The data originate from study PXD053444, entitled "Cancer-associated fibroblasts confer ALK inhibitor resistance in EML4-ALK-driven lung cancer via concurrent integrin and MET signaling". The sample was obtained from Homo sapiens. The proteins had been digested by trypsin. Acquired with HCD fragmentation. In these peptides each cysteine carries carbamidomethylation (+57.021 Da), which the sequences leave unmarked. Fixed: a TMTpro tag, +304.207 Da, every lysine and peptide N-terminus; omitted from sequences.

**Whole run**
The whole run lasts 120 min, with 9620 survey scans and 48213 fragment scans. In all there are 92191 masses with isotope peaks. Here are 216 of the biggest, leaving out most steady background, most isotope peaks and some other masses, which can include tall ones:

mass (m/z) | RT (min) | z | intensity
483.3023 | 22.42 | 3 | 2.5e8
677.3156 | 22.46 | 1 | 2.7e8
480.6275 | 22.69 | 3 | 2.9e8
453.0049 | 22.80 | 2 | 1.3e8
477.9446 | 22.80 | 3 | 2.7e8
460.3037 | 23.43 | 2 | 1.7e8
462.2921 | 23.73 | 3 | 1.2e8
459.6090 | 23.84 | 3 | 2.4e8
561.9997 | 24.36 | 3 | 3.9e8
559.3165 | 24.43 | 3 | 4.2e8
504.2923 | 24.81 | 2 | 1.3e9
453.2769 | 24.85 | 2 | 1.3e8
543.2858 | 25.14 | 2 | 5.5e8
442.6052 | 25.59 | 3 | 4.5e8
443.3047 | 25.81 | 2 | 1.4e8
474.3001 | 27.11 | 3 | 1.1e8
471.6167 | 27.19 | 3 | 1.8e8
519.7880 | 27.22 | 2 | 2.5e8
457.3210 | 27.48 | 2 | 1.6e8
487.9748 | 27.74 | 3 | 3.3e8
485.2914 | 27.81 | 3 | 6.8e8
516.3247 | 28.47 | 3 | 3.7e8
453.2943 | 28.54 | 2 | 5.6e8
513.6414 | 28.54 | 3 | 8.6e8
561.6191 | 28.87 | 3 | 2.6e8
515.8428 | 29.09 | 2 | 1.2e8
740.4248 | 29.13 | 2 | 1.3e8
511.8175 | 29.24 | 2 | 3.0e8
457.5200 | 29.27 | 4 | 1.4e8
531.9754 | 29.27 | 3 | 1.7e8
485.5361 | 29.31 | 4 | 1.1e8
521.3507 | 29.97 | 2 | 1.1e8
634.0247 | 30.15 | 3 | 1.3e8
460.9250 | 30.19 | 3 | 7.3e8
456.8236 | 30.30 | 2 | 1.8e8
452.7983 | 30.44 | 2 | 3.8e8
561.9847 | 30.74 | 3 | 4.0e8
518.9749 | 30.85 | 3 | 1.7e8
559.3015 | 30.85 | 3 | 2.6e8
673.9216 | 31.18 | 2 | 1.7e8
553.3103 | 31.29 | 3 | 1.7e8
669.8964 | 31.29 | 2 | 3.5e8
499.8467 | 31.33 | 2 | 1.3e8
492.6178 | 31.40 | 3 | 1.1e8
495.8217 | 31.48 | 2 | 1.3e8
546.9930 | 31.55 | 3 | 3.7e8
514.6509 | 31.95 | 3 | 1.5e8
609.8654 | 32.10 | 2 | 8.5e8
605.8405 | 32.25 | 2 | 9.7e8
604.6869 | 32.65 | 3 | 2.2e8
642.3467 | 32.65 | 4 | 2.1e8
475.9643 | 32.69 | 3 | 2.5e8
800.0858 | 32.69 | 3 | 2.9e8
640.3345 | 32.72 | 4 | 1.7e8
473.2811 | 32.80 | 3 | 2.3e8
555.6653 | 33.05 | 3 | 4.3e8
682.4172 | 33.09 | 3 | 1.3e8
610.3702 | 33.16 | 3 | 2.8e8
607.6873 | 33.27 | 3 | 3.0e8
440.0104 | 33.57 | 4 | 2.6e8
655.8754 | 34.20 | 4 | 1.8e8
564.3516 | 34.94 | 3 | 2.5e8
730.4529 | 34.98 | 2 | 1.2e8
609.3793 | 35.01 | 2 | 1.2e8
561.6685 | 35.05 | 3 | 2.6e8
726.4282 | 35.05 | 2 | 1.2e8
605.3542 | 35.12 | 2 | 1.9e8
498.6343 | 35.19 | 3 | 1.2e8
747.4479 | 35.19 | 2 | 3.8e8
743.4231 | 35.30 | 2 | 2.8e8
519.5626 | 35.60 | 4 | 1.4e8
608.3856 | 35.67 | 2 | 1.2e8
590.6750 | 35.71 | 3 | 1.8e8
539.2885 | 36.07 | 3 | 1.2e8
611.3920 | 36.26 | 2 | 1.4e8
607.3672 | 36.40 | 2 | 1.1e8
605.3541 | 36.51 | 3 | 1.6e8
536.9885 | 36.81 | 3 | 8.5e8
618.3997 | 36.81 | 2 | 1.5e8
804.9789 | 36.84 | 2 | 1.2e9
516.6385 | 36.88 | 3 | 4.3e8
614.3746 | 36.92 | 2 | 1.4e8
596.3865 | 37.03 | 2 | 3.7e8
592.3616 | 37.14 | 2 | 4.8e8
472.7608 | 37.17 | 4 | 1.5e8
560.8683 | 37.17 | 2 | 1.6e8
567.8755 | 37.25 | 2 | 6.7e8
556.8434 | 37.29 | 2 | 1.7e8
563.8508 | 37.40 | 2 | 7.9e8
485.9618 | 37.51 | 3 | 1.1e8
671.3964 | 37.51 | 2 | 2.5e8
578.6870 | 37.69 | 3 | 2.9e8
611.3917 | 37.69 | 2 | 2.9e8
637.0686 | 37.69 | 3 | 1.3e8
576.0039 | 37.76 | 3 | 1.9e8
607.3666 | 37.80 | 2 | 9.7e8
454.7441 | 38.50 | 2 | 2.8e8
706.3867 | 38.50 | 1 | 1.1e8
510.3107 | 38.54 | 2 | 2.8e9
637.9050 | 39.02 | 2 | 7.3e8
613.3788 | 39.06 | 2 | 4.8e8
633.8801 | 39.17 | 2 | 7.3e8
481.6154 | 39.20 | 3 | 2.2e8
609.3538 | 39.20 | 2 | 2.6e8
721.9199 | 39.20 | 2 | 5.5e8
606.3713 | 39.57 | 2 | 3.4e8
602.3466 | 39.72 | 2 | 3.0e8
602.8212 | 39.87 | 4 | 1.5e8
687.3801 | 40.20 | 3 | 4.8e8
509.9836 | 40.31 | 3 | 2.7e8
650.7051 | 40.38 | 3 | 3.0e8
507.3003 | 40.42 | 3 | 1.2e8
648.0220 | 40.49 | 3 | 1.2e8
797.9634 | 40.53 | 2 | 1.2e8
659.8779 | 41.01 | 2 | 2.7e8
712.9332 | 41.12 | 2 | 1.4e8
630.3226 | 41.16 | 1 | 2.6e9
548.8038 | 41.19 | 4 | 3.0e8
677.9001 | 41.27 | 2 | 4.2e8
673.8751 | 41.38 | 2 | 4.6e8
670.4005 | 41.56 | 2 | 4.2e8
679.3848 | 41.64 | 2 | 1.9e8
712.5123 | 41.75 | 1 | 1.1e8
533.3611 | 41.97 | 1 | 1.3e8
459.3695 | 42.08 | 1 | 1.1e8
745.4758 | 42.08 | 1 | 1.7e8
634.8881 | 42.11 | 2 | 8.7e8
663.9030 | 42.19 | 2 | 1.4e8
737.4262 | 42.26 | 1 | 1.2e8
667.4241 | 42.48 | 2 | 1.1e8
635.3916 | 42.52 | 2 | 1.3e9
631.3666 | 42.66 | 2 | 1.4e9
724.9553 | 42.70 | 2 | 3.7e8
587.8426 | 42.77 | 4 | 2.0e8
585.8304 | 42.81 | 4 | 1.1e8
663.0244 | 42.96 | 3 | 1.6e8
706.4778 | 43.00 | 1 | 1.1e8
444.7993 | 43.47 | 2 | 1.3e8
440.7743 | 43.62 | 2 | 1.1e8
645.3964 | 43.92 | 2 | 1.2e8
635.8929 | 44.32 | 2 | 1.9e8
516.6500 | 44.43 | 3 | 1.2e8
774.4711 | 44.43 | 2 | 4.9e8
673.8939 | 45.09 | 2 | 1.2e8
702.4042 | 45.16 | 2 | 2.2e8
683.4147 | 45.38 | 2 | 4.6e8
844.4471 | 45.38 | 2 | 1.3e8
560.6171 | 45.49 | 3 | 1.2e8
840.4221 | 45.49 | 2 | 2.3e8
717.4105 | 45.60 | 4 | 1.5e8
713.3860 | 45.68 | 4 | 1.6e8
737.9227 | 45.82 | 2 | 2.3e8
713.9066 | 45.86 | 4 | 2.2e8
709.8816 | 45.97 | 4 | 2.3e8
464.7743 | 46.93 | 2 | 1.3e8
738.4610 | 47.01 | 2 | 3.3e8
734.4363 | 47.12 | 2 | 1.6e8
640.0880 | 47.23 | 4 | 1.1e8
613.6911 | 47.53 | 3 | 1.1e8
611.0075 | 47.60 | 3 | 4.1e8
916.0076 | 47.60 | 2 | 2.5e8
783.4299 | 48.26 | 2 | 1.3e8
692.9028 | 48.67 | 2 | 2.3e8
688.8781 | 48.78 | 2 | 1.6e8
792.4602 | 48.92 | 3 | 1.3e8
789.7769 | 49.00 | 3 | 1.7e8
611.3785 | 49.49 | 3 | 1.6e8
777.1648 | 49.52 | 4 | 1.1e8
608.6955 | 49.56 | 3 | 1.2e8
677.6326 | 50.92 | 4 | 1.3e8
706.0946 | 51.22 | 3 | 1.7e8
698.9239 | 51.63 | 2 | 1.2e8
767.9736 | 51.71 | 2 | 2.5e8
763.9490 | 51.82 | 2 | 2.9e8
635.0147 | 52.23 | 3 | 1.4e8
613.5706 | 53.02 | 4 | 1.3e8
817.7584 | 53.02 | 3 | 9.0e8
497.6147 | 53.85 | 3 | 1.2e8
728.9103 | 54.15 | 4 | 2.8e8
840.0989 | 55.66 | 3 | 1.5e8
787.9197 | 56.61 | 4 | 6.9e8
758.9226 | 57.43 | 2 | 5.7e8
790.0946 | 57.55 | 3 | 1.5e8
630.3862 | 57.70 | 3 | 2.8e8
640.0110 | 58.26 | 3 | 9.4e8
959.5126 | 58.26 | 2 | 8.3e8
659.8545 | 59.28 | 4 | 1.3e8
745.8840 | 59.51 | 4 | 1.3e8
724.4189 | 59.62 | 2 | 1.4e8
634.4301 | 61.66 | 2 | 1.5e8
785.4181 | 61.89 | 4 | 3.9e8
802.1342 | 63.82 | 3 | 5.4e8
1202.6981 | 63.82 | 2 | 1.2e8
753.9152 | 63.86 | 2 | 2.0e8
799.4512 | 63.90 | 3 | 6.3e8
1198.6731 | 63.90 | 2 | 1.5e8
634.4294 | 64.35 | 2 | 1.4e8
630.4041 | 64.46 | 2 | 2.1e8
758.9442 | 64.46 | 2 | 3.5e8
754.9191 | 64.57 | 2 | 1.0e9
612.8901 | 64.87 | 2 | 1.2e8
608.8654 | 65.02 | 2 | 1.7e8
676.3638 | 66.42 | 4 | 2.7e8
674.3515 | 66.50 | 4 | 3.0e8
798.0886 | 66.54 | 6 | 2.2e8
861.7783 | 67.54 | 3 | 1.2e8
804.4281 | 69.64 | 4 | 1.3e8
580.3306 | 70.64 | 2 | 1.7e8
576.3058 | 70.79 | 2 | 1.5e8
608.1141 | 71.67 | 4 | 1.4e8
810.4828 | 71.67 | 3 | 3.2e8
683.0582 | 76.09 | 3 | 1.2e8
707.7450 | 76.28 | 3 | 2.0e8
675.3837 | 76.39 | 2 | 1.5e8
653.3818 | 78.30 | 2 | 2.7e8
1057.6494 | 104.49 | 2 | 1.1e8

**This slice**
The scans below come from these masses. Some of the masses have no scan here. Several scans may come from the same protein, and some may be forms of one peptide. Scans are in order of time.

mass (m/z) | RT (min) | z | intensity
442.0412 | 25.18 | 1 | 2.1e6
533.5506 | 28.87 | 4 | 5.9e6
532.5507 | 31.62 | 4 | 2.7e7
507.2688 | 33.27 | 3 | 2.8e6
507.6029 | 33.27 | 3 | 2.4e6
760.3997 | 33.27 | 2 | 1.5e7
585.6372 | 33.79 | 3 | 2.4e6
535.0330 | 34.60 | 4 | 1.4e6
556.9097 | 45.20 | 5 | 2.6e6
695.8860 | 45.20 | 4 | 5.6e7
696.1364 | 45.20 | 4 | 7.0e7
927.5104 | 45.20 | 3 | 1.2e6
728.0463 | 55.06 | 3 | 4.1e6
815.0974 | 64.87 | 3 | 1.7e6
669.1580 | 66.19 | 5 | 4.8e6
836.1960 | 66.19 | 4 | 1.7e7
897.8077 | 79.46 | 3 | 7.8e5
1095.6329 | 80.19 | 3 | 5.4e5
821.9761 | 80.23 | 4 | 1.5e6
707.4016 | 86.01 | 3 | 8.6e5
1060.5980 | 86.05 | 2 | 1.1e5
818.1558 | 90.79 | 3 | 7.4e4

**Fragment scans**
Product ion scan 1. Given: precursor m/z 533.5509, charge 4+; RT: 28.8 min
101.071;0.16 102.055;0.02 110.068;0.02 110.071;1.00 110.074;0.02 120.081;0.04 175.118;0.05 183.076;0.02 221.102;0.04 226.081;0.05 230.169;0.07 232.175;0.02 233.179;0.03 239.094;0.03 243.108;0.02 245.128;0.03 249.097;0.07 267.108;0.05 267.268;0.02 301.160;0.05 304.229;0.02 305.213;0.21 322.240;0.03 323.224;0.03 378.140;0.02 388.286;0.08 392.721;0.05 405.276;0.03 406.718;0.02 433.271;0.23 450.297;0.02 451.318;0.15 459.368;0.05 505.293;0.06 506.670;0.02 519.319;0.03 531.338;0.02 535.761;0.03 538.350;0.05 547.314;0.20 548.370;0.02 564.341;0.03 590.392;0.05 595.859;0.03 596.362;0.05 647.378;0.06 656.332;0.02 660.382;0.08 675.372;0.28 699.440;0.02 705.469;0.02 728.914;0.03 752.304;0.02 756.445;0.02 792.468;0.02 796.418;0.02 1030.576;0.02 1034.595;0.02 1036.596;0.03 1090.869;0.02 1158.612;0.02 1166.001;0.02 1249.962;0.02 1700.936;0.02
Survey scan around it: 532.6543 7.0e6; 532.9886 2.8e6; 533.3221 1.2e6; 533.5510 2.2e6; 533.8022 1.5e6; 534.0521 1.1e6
Putative peptide: QNQHEELQNVRK, 0.99
Annotated peaks: [(451.318, "y1"), (531.338, "y6 2+"), (595.859, "y7 2+"), (660.382, "y8 2+"), (728.914, "y9 2+"), (433.271, "b1"), (547.314, "b2"), (675.372, "b3"), (406.718, "b4 2+"), (535.761, "b6 2+"), (656.332, "b8 2+"), (590.392, "y2-NH3"), (405.276, "a1"), (519.319, "a2"), (647.378, "a3"), (243.108, "internal-NQ"), (249.097, "internal-HE-H2O"), (267.108, "internal-HE"), (101.071, "immonium Q"), (102.055, "immonium E"), (110.071, "immonium H"), (305.213, "whole tag")]

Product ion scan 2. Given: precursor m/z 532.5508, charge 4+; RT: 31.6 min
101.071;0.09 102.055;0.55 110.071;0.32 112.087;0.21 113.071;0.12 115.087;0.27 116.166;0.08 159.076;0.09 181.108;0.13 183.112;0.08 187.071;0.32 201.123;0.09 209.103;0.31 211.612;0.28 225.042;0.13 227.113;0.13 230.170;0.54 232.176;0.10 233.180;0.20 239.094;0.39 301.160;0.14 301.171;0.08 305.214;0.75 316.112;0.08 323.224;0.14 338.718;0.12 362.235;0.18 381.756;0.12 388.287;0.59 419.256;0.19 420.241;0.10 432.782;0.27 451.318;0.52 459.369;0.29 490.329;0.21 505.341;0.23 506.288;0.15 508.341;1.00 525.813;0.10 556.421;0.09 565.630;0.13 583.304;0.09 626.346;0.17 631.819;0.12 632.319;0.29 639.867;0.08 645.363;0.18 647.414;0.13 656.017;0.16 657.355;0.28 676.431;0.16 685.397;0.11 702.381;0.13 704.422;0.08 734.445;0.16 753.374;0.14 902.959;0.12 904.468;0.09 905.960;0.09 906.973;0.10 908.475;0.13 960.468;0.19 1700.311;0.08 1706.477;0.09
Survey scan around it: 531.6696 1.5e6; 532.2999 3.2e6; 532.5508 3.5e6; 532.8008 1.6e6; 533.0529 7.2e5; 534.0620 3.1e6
Putative peptide: GGSRGEEVGELSRGK picked at isotope +1, 0.99
Annotated peaks: [(451.318, "y1"), (508.341, "y2"), (432.782, "y5 2+"), (525.813, "y7 2+"), (639.867, "y9 2+"), (362.235, "b1"), (419.256, "b2"), (506.288, "b3"), (631.819, "b10 2+"), (490.329, "y2-H2O"), (647.414, "y3-NH3"), (734.445, "y4-NH3"), (645.363, "b4-NH3"), (702.381, "b5-NH3"), (960.468, "b7-NH3"), (301.160, "internal-GSR"), (316.112, "internal-GEE"), (102.055, "immonium E"), (112.087, "immonium R-NH3"), (305.214, "whole tag"), (632.319, "b10 2+ iso1")]

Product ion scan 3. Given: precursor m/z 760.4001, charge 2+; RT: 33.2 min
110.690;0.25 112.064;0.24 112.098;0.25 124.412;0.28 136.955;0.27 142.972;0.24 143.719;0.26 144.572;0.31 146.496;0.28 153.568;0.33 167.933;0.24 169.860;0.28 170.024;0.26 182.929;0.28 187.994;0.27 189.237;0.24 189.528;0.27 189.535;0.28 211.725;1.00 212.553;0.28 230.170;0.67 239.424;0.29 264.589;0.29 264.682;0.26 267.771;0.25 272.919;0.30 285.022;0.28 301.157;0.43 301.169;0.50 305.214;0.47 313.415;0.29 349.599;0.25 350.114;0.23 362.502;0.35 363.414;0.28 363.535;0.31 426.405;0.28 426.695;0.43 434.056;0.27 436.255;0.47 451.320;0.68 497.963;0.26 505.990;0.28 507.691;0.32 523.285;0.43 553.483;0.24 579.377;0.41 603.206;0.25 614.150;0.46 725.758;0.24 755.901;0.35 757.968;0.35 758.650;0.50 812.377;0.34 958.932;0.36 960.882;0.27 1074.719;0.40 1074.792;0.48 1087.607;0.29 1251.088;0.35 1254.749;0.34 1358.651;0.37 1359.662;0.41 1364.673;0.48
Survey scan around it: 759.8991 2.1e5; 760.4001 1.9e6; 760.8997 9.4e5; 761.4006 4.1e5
Putative peptide: MSSSDEGAK, 0.90
Annotated peaks: [(451.320, "y1"), (579.377, "y3"), (436.255, "b1"), (523.285, "b2"), (812.377, "b5"), (305.214, "whole tag")]

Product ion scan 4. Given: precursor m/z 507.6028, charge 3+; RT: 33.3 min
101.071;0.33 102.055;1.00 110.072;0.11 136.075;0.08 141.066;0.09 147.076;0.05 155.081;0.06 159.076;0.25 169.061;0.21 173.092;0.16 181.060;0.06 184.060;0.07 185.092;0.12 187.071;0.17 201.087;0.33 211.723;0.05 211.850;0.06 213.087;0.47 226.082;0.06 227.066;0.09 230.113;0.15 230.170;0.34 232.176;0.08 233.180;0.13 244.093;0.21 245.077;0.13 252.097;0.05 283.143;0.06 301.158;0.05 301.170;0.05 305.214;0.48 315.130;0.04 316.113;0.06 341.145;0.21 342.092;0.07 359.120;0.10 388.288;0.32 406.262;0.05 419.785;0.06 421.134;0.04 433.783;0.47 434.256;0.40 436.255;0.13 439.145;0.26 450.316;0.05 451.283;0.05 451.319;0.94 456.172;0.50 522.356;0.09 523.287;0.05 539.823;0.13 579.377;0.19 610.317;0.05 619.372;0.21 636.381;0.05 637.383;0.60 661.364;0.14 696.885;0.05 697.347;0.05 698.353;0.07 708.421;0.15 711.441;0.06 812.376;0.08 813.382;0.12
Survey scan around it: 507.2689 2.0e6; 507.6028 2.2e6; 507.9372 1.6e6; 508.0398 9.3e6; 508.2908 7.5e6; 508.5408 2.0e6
Putative peptide: MSSSDEGAK picked at isotope +1, 0.99
Annotated peaks: [(451.319, "y1"), (522.356, "y2"), (579.377, "y3"), (708.421, "y4"), (436.255, "b1"), (523.287, "b2"), (610.317, "b3"), (697.347, "b4"), (812.376, "b5"), (102.055, "immonium E"), (305.214, "whole tag"), (698.353, "b4 iso1"), (813.382, "b5 iso1")]

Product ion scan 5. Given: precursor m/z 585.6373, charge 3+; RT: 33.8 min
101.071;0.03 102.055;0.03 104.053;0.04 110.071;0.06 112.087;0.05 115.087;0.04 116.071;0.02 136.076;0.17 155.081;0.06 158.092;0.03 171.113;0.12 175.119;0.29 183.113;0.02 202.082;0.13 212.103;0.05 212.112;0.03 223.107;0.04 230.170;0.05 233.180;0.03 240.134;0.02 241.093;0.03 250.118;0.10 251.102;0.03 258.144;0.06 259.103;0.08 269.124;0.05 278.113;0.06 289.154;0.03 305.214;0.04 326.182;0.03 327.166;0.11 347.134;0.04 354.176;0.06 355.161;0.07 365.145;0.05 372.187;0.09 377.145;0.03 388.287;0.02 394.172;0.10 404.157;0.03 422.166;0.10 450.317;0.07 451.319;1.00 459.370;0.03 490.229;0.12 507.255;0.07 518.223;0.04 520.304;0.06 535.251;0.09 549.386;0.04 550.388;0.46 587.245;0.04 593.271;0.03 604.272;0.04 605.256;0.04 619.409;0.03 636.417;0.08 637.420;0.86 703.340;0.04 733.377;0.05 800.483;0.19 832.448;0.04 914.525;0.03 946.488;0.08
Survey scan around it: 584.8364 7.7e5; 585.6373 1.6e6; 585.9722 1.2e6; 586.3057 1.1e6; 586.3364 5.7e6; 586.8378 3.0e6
Putative peptide: QSIQRNMSAMER, 0.90
Annotated peaks: [(175.119, "y1"), (593.271, "y5"), (520.304, "b2"), (158.092, "y1-NH3"), (101.071, "immonium Q"), (102.055, "immonium E"), (104.053, "immonium M"), (112.087, "immonium R-NH3"), (305.214, "whole tag")]

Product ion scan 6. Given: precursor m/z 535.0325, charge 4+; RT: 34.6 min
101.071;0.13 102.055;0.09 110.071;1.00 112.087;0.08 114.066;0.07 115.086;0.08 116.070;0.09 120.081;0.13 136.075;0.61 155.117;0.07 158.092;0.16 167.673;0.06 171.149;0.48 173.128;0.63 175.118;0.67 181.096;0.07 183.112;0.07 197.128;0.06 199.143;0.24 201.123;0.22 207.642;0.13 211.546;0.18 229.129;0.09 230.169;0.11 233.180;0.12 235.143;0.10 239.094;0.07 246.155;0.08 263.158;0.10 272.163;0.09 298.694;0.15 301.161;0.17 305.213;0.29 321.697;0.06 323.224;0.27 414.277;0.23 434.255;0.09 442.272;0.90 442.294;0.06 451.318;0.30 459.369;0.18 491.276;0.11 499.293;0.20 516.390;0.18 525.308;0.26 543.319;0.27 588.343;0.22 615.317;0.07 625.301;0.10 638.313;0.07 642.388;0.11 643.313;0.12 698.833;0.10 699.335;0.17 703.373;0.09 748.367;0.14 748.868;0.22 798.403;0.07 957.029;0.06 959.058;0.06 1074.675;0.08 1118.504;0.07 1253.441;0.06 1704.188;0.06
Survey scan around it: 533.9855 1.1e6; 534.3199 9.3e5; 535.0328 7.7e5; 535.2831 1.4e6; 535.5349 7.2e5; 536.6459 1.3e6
Putative peptide: HTVVVYCDRDTQLAR, 0.99
Annotated peaks: [(175.118, "y1"), (246.155, "y2"), (588.343, "y5"), (703.373, "y6"), (698.833, "y11 2+"), (748.367, "y12 2+"), (442.272, "b1"), (543.319, "b2"), (272.163, "b2 2+"), (642.388, "b3"), (321.697, "b3 2+"), (158.092, "y1-NH3"), (229.129, "y2-NH3"), (525.308, "b2-H2O"), (263.158, "b2-H2O 2+"), (414.277, "a1"), (171.149, "internal-VV-CO"), (173.128, "internal-TV-CO"), (183.112, "internal-TV-H2O"), (199.143, "internal-VV"), (201.123, "internal-TV"), (101.071, "immonium Q"), (110.071, "immonium H"), (112.087, "immonium R-NH3"), (136.075, "immonium Y"), (305.213, "whole tag"), (699.335, "y11 2+ iso1"), (748.868, "y12 2+ iso1")]

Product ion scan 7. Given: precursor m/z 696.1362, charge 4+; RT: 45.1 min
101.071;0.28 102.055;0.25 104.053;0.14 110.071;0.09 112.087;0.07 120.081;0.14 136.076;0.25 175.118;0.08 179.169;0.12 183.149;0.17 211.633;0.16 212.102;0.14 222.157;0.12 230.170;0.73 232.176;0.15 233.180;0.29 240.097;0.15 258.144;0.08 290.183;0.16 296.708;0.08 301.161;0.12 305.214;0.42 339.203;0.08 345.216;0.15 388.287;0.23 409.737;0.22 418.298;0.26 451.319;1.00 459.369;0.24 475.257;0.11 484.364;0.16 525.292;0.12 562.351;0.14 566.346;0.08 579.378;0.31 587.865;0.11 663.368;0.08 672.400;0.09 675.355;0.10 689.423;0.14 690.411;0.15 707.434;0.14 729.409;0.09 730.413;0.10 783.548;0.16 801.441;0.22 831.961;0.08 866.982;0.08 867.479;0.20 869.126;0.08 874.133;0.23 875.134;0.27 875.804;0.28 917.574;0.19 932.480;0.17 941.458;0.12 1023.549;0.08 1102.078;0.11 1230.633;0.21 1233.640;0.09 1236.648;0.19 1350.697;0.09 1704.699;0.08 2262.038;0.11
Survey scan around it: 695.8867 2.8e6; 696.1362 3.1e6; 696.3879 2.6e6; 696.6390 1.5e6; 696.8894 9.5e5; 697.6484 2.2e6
Putative peptide: IRDEMVATEQERTPLQQK picked at isotope +1, 0.99
Annotated peaks: [(451.319, "y1"), (579.378, "y2"), (707.434, "y3"), (917.574, "y5"), (587.865, "y7 2+"), (866.982, "y12 2+"), (418.298, "b1"), (689.423, "b3"), (345.216, "b3 2+"), (409.737, "b4 2+"), (475.257, "b5 2+"), (675.355, "b9 2+"), (932.480, "b13 2+"), (562.351, "y2-NH3"), (690.411, "y3-NH3"), (672.400, "b3-NH3"), (801.441, "b4-NH3"), (339.203, "internal-PLQ"), (101.071, "immonium Q"), (102.055, "immonium E"), (104.053, "immonium M"), (112.087, "immonium R-NH3"), (305.214, "whole tag"), (867.479, "y12 2+ iso1")]

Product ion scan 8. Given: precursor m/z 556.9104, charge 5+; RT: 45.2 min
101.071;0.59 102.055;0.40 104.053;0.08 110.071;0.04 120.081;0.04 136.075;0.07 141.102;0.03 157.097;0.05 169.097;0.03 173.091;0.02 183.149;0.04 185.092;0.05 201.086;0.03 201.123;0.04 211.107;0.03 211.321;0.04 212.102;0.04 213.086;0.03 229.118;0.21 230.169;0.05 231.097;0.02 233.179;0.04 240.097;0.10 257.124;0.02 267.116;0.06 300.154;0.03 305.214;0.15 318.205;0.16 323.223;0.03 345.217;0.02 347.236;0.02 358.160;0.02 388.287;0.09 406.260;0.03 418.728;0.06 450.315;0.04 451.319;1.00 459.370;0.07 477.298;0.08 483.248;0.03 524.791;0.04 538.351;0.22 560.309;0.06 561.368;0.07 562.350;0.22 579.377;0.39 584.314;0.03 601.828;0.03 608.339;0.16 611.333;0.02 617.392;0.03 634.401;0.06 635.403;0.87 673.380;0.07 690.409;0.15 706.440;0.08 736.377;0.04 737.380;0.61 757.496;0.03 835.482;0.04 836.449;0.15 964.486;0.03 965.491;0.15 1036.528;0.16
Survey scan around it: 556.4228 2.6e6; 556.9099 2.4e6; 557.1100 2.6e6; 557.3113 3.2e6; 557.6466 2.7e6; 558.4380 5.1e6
Putative peptide: IRDEMVATEQERTPLQQK, 0.90
Annotated peaks: [(451.319, "y1"), (579.377, "y2"), (736.377, "y16 3+"), (345.217, "b3 2+"), (524.791, "b6 2+"), (560.309, "b7 2+"), (561.368, "y2-H2O"), (562.350, "y2-NH3"), (690.409, "y3-NH3"), (601.828, "b8-H2O 2+"), (101.071, "immonium Q"), (102.055, "immonium E"), (104.053, "immonium M"), (305.214, "whole tag")]

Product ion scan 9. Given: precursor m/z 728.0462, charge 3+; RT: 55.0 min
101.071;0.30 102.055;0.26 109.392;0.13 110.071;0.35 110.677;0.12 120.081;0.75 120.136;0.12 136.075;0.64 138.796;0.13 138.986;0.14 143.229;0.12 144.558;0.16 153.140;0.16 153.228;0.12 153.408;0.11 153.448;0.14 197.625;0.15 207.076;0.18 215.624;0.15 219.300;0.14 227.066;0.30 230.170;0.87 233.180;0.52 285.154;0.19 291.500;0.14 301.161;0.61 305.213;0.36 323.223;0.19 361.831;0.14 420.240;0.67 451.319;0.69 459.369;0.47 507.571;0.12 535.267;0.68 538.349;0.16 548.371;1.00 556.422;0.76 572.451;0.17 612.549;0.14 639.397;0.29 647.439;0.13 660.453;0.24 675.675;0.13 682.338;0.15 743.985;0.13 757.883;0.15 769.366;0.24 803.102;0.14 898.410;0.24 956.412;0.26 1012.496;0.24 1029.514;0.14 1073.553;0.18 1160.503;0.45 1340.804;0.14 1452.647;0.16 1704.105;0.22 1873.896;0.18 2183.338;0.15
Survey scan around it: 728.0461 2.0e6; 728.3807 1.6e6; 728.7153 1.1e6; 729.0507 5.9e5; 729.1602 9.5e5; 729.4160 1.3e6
Putative peptide: DDFSEFDNLRTSK, 0.99
Annotated peaks: [(451.319, "y1"), (538.349, "y2"), (639.397, "y3"), (420.240, "b1"), (535.267, "b2"), (682.338, "b3"), (769.366, "b4"), (898.410, "b5"), (1160.503, "b7"), (102.055, "immonium E"), (120.081, "immonium F"), (305.213, "whole tag")]

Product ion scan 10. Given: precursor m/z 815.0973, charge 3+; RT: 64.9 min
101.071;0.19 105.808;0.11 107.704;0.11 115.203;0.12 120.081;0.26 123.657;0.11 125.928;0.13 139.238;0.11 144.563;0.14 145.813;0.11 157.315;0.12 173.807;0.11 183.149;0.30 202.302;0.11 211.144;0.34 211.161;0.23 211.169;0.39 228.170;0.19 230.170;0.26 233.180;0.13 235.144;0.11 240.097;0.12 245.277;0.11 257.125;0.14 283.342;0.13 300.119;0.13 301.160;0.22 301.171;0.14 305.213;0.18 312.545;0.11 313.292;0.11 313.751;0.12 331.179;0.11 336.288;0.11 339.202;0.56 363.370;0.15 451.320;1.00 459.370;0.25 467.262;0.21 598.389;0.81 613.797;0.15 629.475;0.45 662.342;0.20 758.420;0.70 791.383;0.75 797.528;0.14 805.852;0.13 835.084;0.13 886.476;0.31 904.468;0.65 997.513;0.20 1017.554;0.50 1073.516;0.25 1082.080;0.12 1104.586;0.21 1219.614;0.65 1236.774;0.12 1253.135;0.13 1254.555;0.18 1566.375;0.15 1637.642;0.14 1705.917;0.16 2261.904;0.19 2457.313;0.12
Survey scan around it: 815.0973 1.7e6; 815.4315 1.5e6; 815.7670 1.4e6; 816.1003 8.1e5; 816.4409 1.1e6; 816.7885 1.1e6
Putative peptide: NDQELISDPLQQCFK, 0.99
Annotated peaks: [(451.320, "y1"), (598.389, "y2"), (758.420, "y3"), (886.476, "y4"), (662.342, "b3"), (791.383, "b4"), (904.468, "b5"), (1017.554, "b6"), (1104.586, "b7"), (1219.614, "b8"), (997.513, "y5-NH3"), (183.149, "internal-PL-CO"), (211.144, "internal-PL"), (257.125, "internal-QQ"), (300.119, "internal-SDP"), (339.202, "internal-PLQ"), (467.262, "internal-PLQQ"), (101.071, "immonium Q"), (120.081, "immonium F"), (305.213, "whole tag")]

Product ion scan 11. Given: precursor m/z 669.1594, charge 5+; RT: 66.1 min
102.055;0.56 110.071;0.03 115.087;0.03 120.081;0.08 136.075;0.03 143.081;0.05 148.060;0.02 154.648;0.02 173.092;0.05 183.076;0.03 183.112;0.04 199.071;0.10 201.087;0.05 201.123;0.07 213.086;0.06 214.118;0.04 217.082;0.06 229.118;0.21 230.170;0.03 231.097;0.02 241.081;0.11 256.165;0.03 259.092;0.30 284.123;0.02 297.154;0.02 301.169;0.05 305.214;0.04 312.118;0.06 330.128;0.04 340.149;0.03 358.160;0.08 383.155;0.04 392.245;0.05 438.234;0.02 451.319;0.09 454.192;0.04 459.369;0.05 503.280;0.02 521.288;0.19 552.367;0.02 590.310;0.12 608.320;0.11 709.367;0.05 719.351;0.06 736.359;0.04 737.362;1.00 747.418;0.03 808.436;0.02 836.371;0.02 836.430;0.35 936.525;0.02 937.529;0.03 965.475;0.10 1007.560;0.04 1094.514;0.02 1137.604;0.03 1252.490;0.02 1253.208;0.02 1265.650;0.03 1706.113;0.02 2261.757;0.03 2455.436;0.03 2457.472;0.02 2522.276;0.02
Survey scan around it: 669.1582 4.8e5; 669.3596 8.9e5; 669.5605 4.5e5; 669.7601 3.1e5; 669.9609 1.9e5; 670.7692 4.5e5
Putative peptide: SESEVEEAAAIIAQRPDNPREFFK, 0.90
Annotated peaks: [(451.319, "y1"), (392.245, "b1"), (521.288, "b2"), (608.320, "b3"), (737.362, "b4"), (836.430, "b5"), (965.475, "b6"), (1094.514, "b7"), (503.280, "b2-H2O"), (590.310, "b3-H2O"), (719.351, "b4-H2O"), (709.367, "a4"), (808.436, "a5"), (115.087, "internal-AA-CO"), (143.081, "internal-AA"), (173.092, "internal-EA-CO"), (183.076, "internal-EA-H2O"), (199.071, "internal-ES-H2O"), (201.087, "internal-EA"), (201.123, "internal-EV-CO"), (213.086, "internal-PD"), (214.118, "internal-AAA"), (217.082, "internal-ES"), (229.118, "internal-EV"), (231.097, "internal-EE-CO"), (241.081, "internal-EE-H2O"), (256.165, "internal-AAI"), (259.092, "internal-EE"), (312.118, "internal-EEA-H2O"), (330.128, "internal-EEA"), (340.149, "internal-EVE-H2O"), (358.160, "internal-EVE"), (102.055, "immonium E"), (120.081, "immonium F"), (305.214, "whole tag")]

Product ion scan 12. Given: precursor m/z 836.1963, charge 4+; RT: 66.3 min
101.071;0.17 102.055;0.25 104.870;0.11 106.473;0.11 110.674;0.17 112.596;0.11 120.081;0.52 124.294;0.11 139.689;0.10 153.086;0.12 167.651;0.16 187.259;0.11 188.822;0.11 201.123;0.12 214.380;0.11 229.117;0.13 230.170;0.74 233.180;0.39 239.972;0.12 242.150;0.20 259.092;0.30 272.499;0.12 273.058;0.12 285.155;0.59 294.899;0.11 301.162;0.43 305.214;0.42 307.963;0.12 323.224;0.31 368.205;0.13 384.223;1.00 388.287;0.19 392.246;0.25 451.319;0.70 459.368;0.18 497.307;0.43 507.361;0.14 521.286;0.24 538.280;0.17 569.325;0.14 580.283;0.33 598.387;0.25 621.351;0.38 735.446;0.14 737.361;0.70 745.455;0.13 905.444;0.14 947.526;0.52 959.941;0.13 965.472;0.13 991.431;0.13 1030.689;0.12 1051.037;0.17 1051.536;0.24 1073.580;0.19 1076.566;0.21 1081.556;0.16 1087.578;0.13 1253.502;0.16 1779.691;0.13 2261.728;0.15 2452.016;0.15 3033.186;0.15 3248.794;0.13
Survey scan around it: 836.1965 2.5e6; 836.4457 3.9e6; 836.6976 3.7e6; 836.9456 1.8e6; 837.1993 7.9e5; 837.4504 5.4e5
Same neutral mass as scan 11, in a different charge state and at about the same time. Recurring here: scan 11's b1, b2, b4, b6 and y1.
Putative peptide: SESEVEEAAAIIAQRPDNPREFFK, 0.90
Annotated peaks: [(451.319, "y1"), (598.387, "y2"), (745.455, "y3"), (621.351, "y7 2+"), (392.246, "b1"), (521.286, "b2"), (737.361, "b4"), (965.472, "b6"), (1051.037, "b17 2+"), (368.205, "internal-NPR"), (580.283, "internal-REFF"), (101.071, "immonium Q"), (102.055, "immonium E"), (120.081, "immonium F"), (305.214, "whole tag"), (1051.536, "b17 2+ iso1")]

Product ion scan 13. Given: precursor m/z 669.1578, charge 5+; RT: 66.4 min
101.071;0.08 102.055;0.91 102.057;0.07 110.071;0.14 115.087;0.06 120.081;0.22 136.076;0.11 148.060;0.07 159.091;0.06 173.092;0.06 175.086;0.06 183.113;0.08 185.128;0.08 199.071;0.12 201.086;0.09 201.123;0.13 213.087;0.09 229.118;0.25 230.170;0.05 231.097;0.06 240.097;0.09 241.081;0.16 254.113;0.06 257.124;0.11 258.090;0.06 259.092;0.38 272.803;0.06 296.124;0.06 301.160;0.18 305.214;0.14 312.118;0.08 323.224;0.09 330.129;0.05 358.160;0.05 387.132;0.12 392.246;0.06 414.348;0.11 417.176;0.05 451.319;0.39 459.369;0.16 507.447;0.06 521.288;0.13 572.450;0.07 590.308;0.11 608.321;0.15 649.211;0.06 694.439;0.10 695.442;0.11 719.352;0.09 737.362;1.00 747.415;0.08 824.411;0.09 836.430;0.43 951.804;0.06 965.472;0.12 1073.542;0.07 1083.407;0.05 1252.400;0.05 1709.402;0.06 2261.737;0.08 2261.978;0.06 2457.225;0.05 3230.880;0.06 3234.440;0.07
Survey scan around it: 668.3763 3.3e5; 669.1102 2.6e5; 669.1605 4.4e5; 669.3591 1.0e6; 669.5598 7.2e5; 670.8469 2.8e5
The same neutral mass as scan 12, at another charge and at about the same time. Shared peaks include scan 12's b1, b2, b4, b6 and y1.
Putative peptide: SESEVEEAAAIIAQRPDNPREFFK, 0.90
Annotated peaks: [(451.319, "y1"), (392.246, "b1"), (521.288, "b2"), (608.321, "b3"), (737.362, "b4"), (836.430, "b5"), (965.472, "b6"), (590.308, "b3-H2O"), (719.352, "b4-H2O"), (312.118, "internal-EEA-H2O"), (330.129, "internal-EEA"), (358.160, "internal-EVE"), (101.071, "immonium Q"), (102.055, "immonium E"), (120.081, "immonium F"), (305.214, "whole tag")]

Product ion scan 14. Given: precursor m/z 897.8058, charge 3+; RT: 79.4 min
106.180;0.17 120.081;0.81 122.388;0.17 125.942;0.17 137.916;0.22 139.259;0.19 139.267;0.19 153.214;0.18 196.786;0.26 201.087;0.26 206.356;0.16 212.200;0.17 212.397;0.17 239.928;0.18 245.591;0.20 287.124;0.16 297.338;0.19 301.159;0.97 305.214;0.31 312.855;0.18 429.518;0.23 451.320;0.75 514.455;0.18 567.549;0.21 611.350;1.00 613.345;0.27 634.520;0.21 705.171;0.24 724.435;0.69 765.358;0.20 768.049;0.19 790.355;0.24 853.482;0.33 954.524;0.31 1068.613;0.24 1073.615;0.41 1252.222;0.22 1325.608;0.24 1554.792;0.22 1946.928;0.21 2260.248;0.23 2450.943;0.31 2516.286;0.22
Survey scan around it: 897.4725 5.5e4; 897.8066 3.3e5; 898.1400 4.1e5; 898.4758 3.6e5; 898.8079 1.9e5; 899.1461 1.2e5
Putative peptide: EESDTGQAEFLLLTELCK, 0.90
Annotated peaks: [(451.320, "y1"), (611.350, "y2"), (724.435, "y3"), (853.482, "y4"), (954.524, "y5"), (765.358, "b4"), (120.081, "immonium F"), (305.214, "whole tag")]

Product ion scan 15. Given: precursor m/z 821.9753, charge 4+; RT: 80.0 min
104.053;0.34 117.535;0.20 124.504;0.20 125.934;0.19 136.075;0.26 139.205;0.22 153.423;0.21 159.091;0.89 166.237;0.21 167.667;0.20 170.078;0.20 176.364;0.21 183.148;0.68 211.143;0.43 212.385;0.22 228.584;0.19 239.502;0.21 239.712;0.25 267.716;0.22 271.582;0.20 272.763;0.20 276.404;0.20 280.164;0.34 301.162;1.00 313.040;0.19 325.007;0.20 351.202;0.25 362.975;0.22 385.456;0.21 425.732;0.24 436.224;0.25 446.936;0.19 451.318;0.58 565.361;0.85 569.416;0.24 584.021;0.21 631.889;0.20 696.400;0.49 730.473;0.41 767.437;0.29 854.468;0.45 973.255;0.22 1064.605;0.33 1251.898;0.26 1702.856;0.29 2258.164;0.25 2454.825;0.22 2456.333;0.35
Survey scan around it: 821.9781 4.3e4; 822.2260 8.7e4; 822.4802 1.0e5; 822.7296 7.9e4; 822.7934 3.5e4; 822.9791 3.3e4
Putative peptide: AAAVLPVLDLAQRQNGWLPISAMNK, 0.90
Annotated peaks: [(451.318, "y1"), (565.361, "y2"), (696.400, "y3"), (767.437, "y4"), (854.468, "y5"), (1064.605, "y7"), (730.473, "b5"), (104.053, "immonium M"), (159.091, "immonium W")]

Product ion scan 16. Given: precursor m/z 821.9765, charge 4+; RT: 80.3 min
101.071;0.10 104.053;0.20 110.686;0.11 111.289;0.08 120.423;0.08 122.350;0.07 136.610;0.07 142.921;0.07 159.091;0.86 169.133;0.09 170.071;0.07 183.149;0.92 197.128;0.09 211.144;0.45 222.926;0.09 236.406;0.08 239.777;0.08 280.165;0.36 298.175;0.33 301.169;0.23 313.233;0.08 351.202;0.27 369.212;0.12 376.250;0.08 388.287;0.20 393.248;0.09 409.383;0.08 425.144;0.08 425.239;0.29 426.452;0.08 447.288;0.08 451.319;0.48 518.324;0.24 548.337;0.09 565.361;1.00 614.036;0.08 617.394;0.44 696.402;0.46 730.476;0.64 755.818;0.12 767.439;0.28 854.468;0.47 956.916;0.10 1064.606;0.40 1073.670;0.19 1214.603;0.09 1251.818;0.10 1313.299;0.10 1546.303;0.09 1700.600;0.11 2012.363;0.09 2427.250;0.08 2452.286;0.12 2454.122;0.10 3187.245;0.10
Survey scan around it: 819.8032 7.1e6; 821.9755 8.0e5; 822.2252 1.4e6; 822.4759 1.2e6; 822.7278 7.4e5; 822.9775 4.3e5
The same precursor as scan 15 and at about the same time. Shared peaks include scan 15's b5, y1, y2, y3, y4, y5 and y7.
Putative peptide: AAAVLPVLDLAQRQNGWLPISAMNK, 0.90
Annotated peaks: [(451.319, "y1"), (565.361, "y2"), (696.402, "y3"), (767.439, "y4"), (854.468, "y5"), (1064.606, "y7"), (376.250, "b1"), (447.288, "b2"), (518.324, "b3"), (617.394, "b4"), (730.476, "b5"), (548.337, "y2-NH3"), (169.133, "internal-PV-CO"), (183.149, "internal-LP-CO"), (197.128, "internal-PV"), (211.144, "internal-LP"), (280.165, "internal-PIS-H2O"), (298.175, "internal-PIS"), (369.212, "internal-PISA"), (425.239, "internal-PVLD"), (101.071, "immonium Q"), (104.053, "immonium M"), (159.091, "immonium W")]

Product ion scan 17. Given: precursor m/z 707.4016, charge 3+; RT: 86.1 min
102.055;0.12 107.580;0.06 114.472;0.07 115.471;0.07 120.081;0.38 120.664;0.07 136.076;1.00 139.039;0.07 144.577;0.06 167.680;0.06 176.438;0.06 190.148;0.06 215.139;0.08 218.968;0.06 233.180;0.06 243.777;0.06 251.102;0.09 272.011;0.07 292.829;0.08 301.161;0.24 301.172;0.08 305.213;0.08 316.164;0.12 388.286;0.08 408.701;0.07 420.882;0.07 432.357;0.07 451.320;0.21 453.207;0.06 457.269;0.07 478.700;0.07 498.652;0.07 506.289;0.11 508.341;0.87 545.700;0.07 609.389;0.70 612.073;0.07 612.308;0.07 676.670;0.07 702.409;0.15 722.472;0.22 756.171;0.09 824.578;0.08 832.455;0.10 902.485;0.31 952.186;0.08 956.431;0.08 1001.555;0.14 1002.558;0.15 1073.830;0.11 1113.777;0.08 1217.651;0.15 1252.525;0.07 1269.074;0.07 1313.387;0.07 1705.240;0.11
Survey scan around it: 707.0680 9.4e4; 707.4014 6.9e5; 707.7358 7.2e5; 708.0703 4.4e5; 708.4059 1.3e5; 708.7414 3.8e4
Putative peptide: NSPVEAVFSYLTGK, 0.99
Annotated peaks: [(451.320, "y1"), (508.341, "y2"), (609.389, "y3"), (722.472, "y4"), (506.289, "b2"), (702.409, "b4"), (902.485, "b6"), (1001.555, "b7"), (1217.651, "b9-H2O"), (215.139, "internal-LT"), (251.102, "internal-SY"), (102.055, "immonium E"), (120.081, "immonium F"), (136.076, "immonium Y"), (305.213, "whole tag"), (1002.558, "b7 iso1")]

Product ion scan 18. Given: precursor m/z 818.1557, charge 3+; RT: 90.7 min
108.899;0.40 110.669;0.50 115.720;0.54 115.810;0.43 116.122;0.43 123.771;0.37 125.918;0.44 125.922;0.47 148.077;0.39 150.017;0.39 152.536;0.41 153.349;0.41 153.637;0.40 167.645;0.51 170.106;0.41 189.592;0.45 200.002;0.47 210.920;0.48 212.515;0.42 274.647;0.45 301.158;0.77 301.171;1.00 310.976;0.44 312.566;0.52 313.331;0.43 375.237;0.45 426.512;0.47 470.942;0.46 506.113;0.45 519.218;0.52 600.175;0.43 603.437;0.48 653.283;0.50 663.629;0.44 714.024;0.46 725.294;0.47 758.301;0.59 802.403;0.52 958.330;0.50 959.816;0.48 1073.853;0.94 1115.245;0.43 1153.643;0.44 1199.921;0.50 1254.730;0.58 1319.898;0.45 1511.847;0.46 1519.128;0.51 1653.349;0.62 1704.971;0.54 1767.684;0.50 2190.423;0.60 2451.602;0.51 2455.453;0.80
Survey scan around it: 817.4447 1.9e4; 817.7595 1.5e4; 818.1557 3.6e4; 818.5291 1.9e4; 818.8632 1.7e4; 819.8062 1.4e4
Putative peptide: no reliable match

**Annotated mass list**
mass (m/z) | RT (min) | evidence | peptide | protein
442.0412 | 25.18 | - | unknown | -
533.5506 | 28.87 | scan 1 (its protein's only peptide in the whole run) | QNQHEELQNVRK | ATL2 (rests on one peptide)
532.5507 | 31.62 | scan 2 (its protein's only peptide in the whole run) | GGSRGEEVGELSRGK picked at isotope +1 | CNP (rests on one peptide)
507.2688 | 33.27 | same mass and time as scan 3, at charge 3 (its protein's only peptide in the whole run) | MSSSDEGAK | NEU1 (rests on one peptide)
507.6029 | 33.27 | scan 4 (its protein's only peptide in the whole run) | MSSSDEGAK picked at isotope +1 | NEU1 (rests on one peptide)
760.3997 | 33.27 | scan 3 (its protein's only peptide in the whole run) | MSSSDEGAK | NEU1 (rests on one peptide)
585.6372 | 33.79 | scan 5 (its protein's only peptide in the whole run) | QSIQRNMSAMER | ARPC1A (rests on one peptide)
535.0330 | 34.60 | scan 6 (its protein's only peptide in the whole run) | HTVVVYCDRDTQLAR | DCAKD (rests on one peptide)
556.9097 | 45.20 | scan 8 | IRDEMVATEQERTPLQQK | ATP2A2
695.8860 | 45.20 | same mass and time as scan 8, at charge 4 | IRDEMVATEQERTPLQQK | ATP2A2
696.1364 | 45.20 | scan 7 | IRDEMVATEQERTPLQQK picked at isotope +1 | ATP2A2
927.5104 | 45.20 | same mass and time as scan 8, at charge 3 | IRDEMVATEQERTPLQQK | ATP2A2
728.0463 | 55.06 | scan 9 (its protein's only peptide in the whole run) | DDFSEFDNLRTSK | EPN2 (rests on one peptide)
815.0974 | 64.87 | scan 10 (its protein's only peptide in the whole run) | NDQELISDPLQQCFK | TRIP4 (rests on one peptide)
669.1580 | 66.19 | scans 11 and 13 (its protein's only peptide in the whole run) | SESEVEEAAAIIAQRPDNPREFFK | DBN1 (rests on one peptide)
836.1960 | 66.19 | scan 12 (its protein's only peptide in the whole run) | SESEVEEAAAIIAQRPDNPREFFK | DBN1 (rests on one peptide)
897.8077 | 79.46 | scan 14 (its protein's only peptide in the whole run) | EESDTGQAEFLLLTELCK | GAK (rests on one peptide)
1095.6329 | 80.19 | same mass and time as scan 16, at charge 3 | AAAVLPVLDLAQRQNGWLPISAMNK | NDUFV2
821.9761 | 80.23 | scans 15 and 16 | AAAVLPVLDLAQRQNGWLPISAMNK | NDUFV2
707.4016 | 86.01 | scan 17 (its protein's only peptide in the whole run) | NSPVEAVFSYLTGK | NUP98 (rests on one peptide)
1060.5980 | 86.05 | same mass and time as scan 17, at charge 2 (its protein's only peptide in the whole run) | NSPVEAVFSYLTGK | NUP98 (rests on one peptide)
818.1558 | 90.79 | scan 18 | unknown | -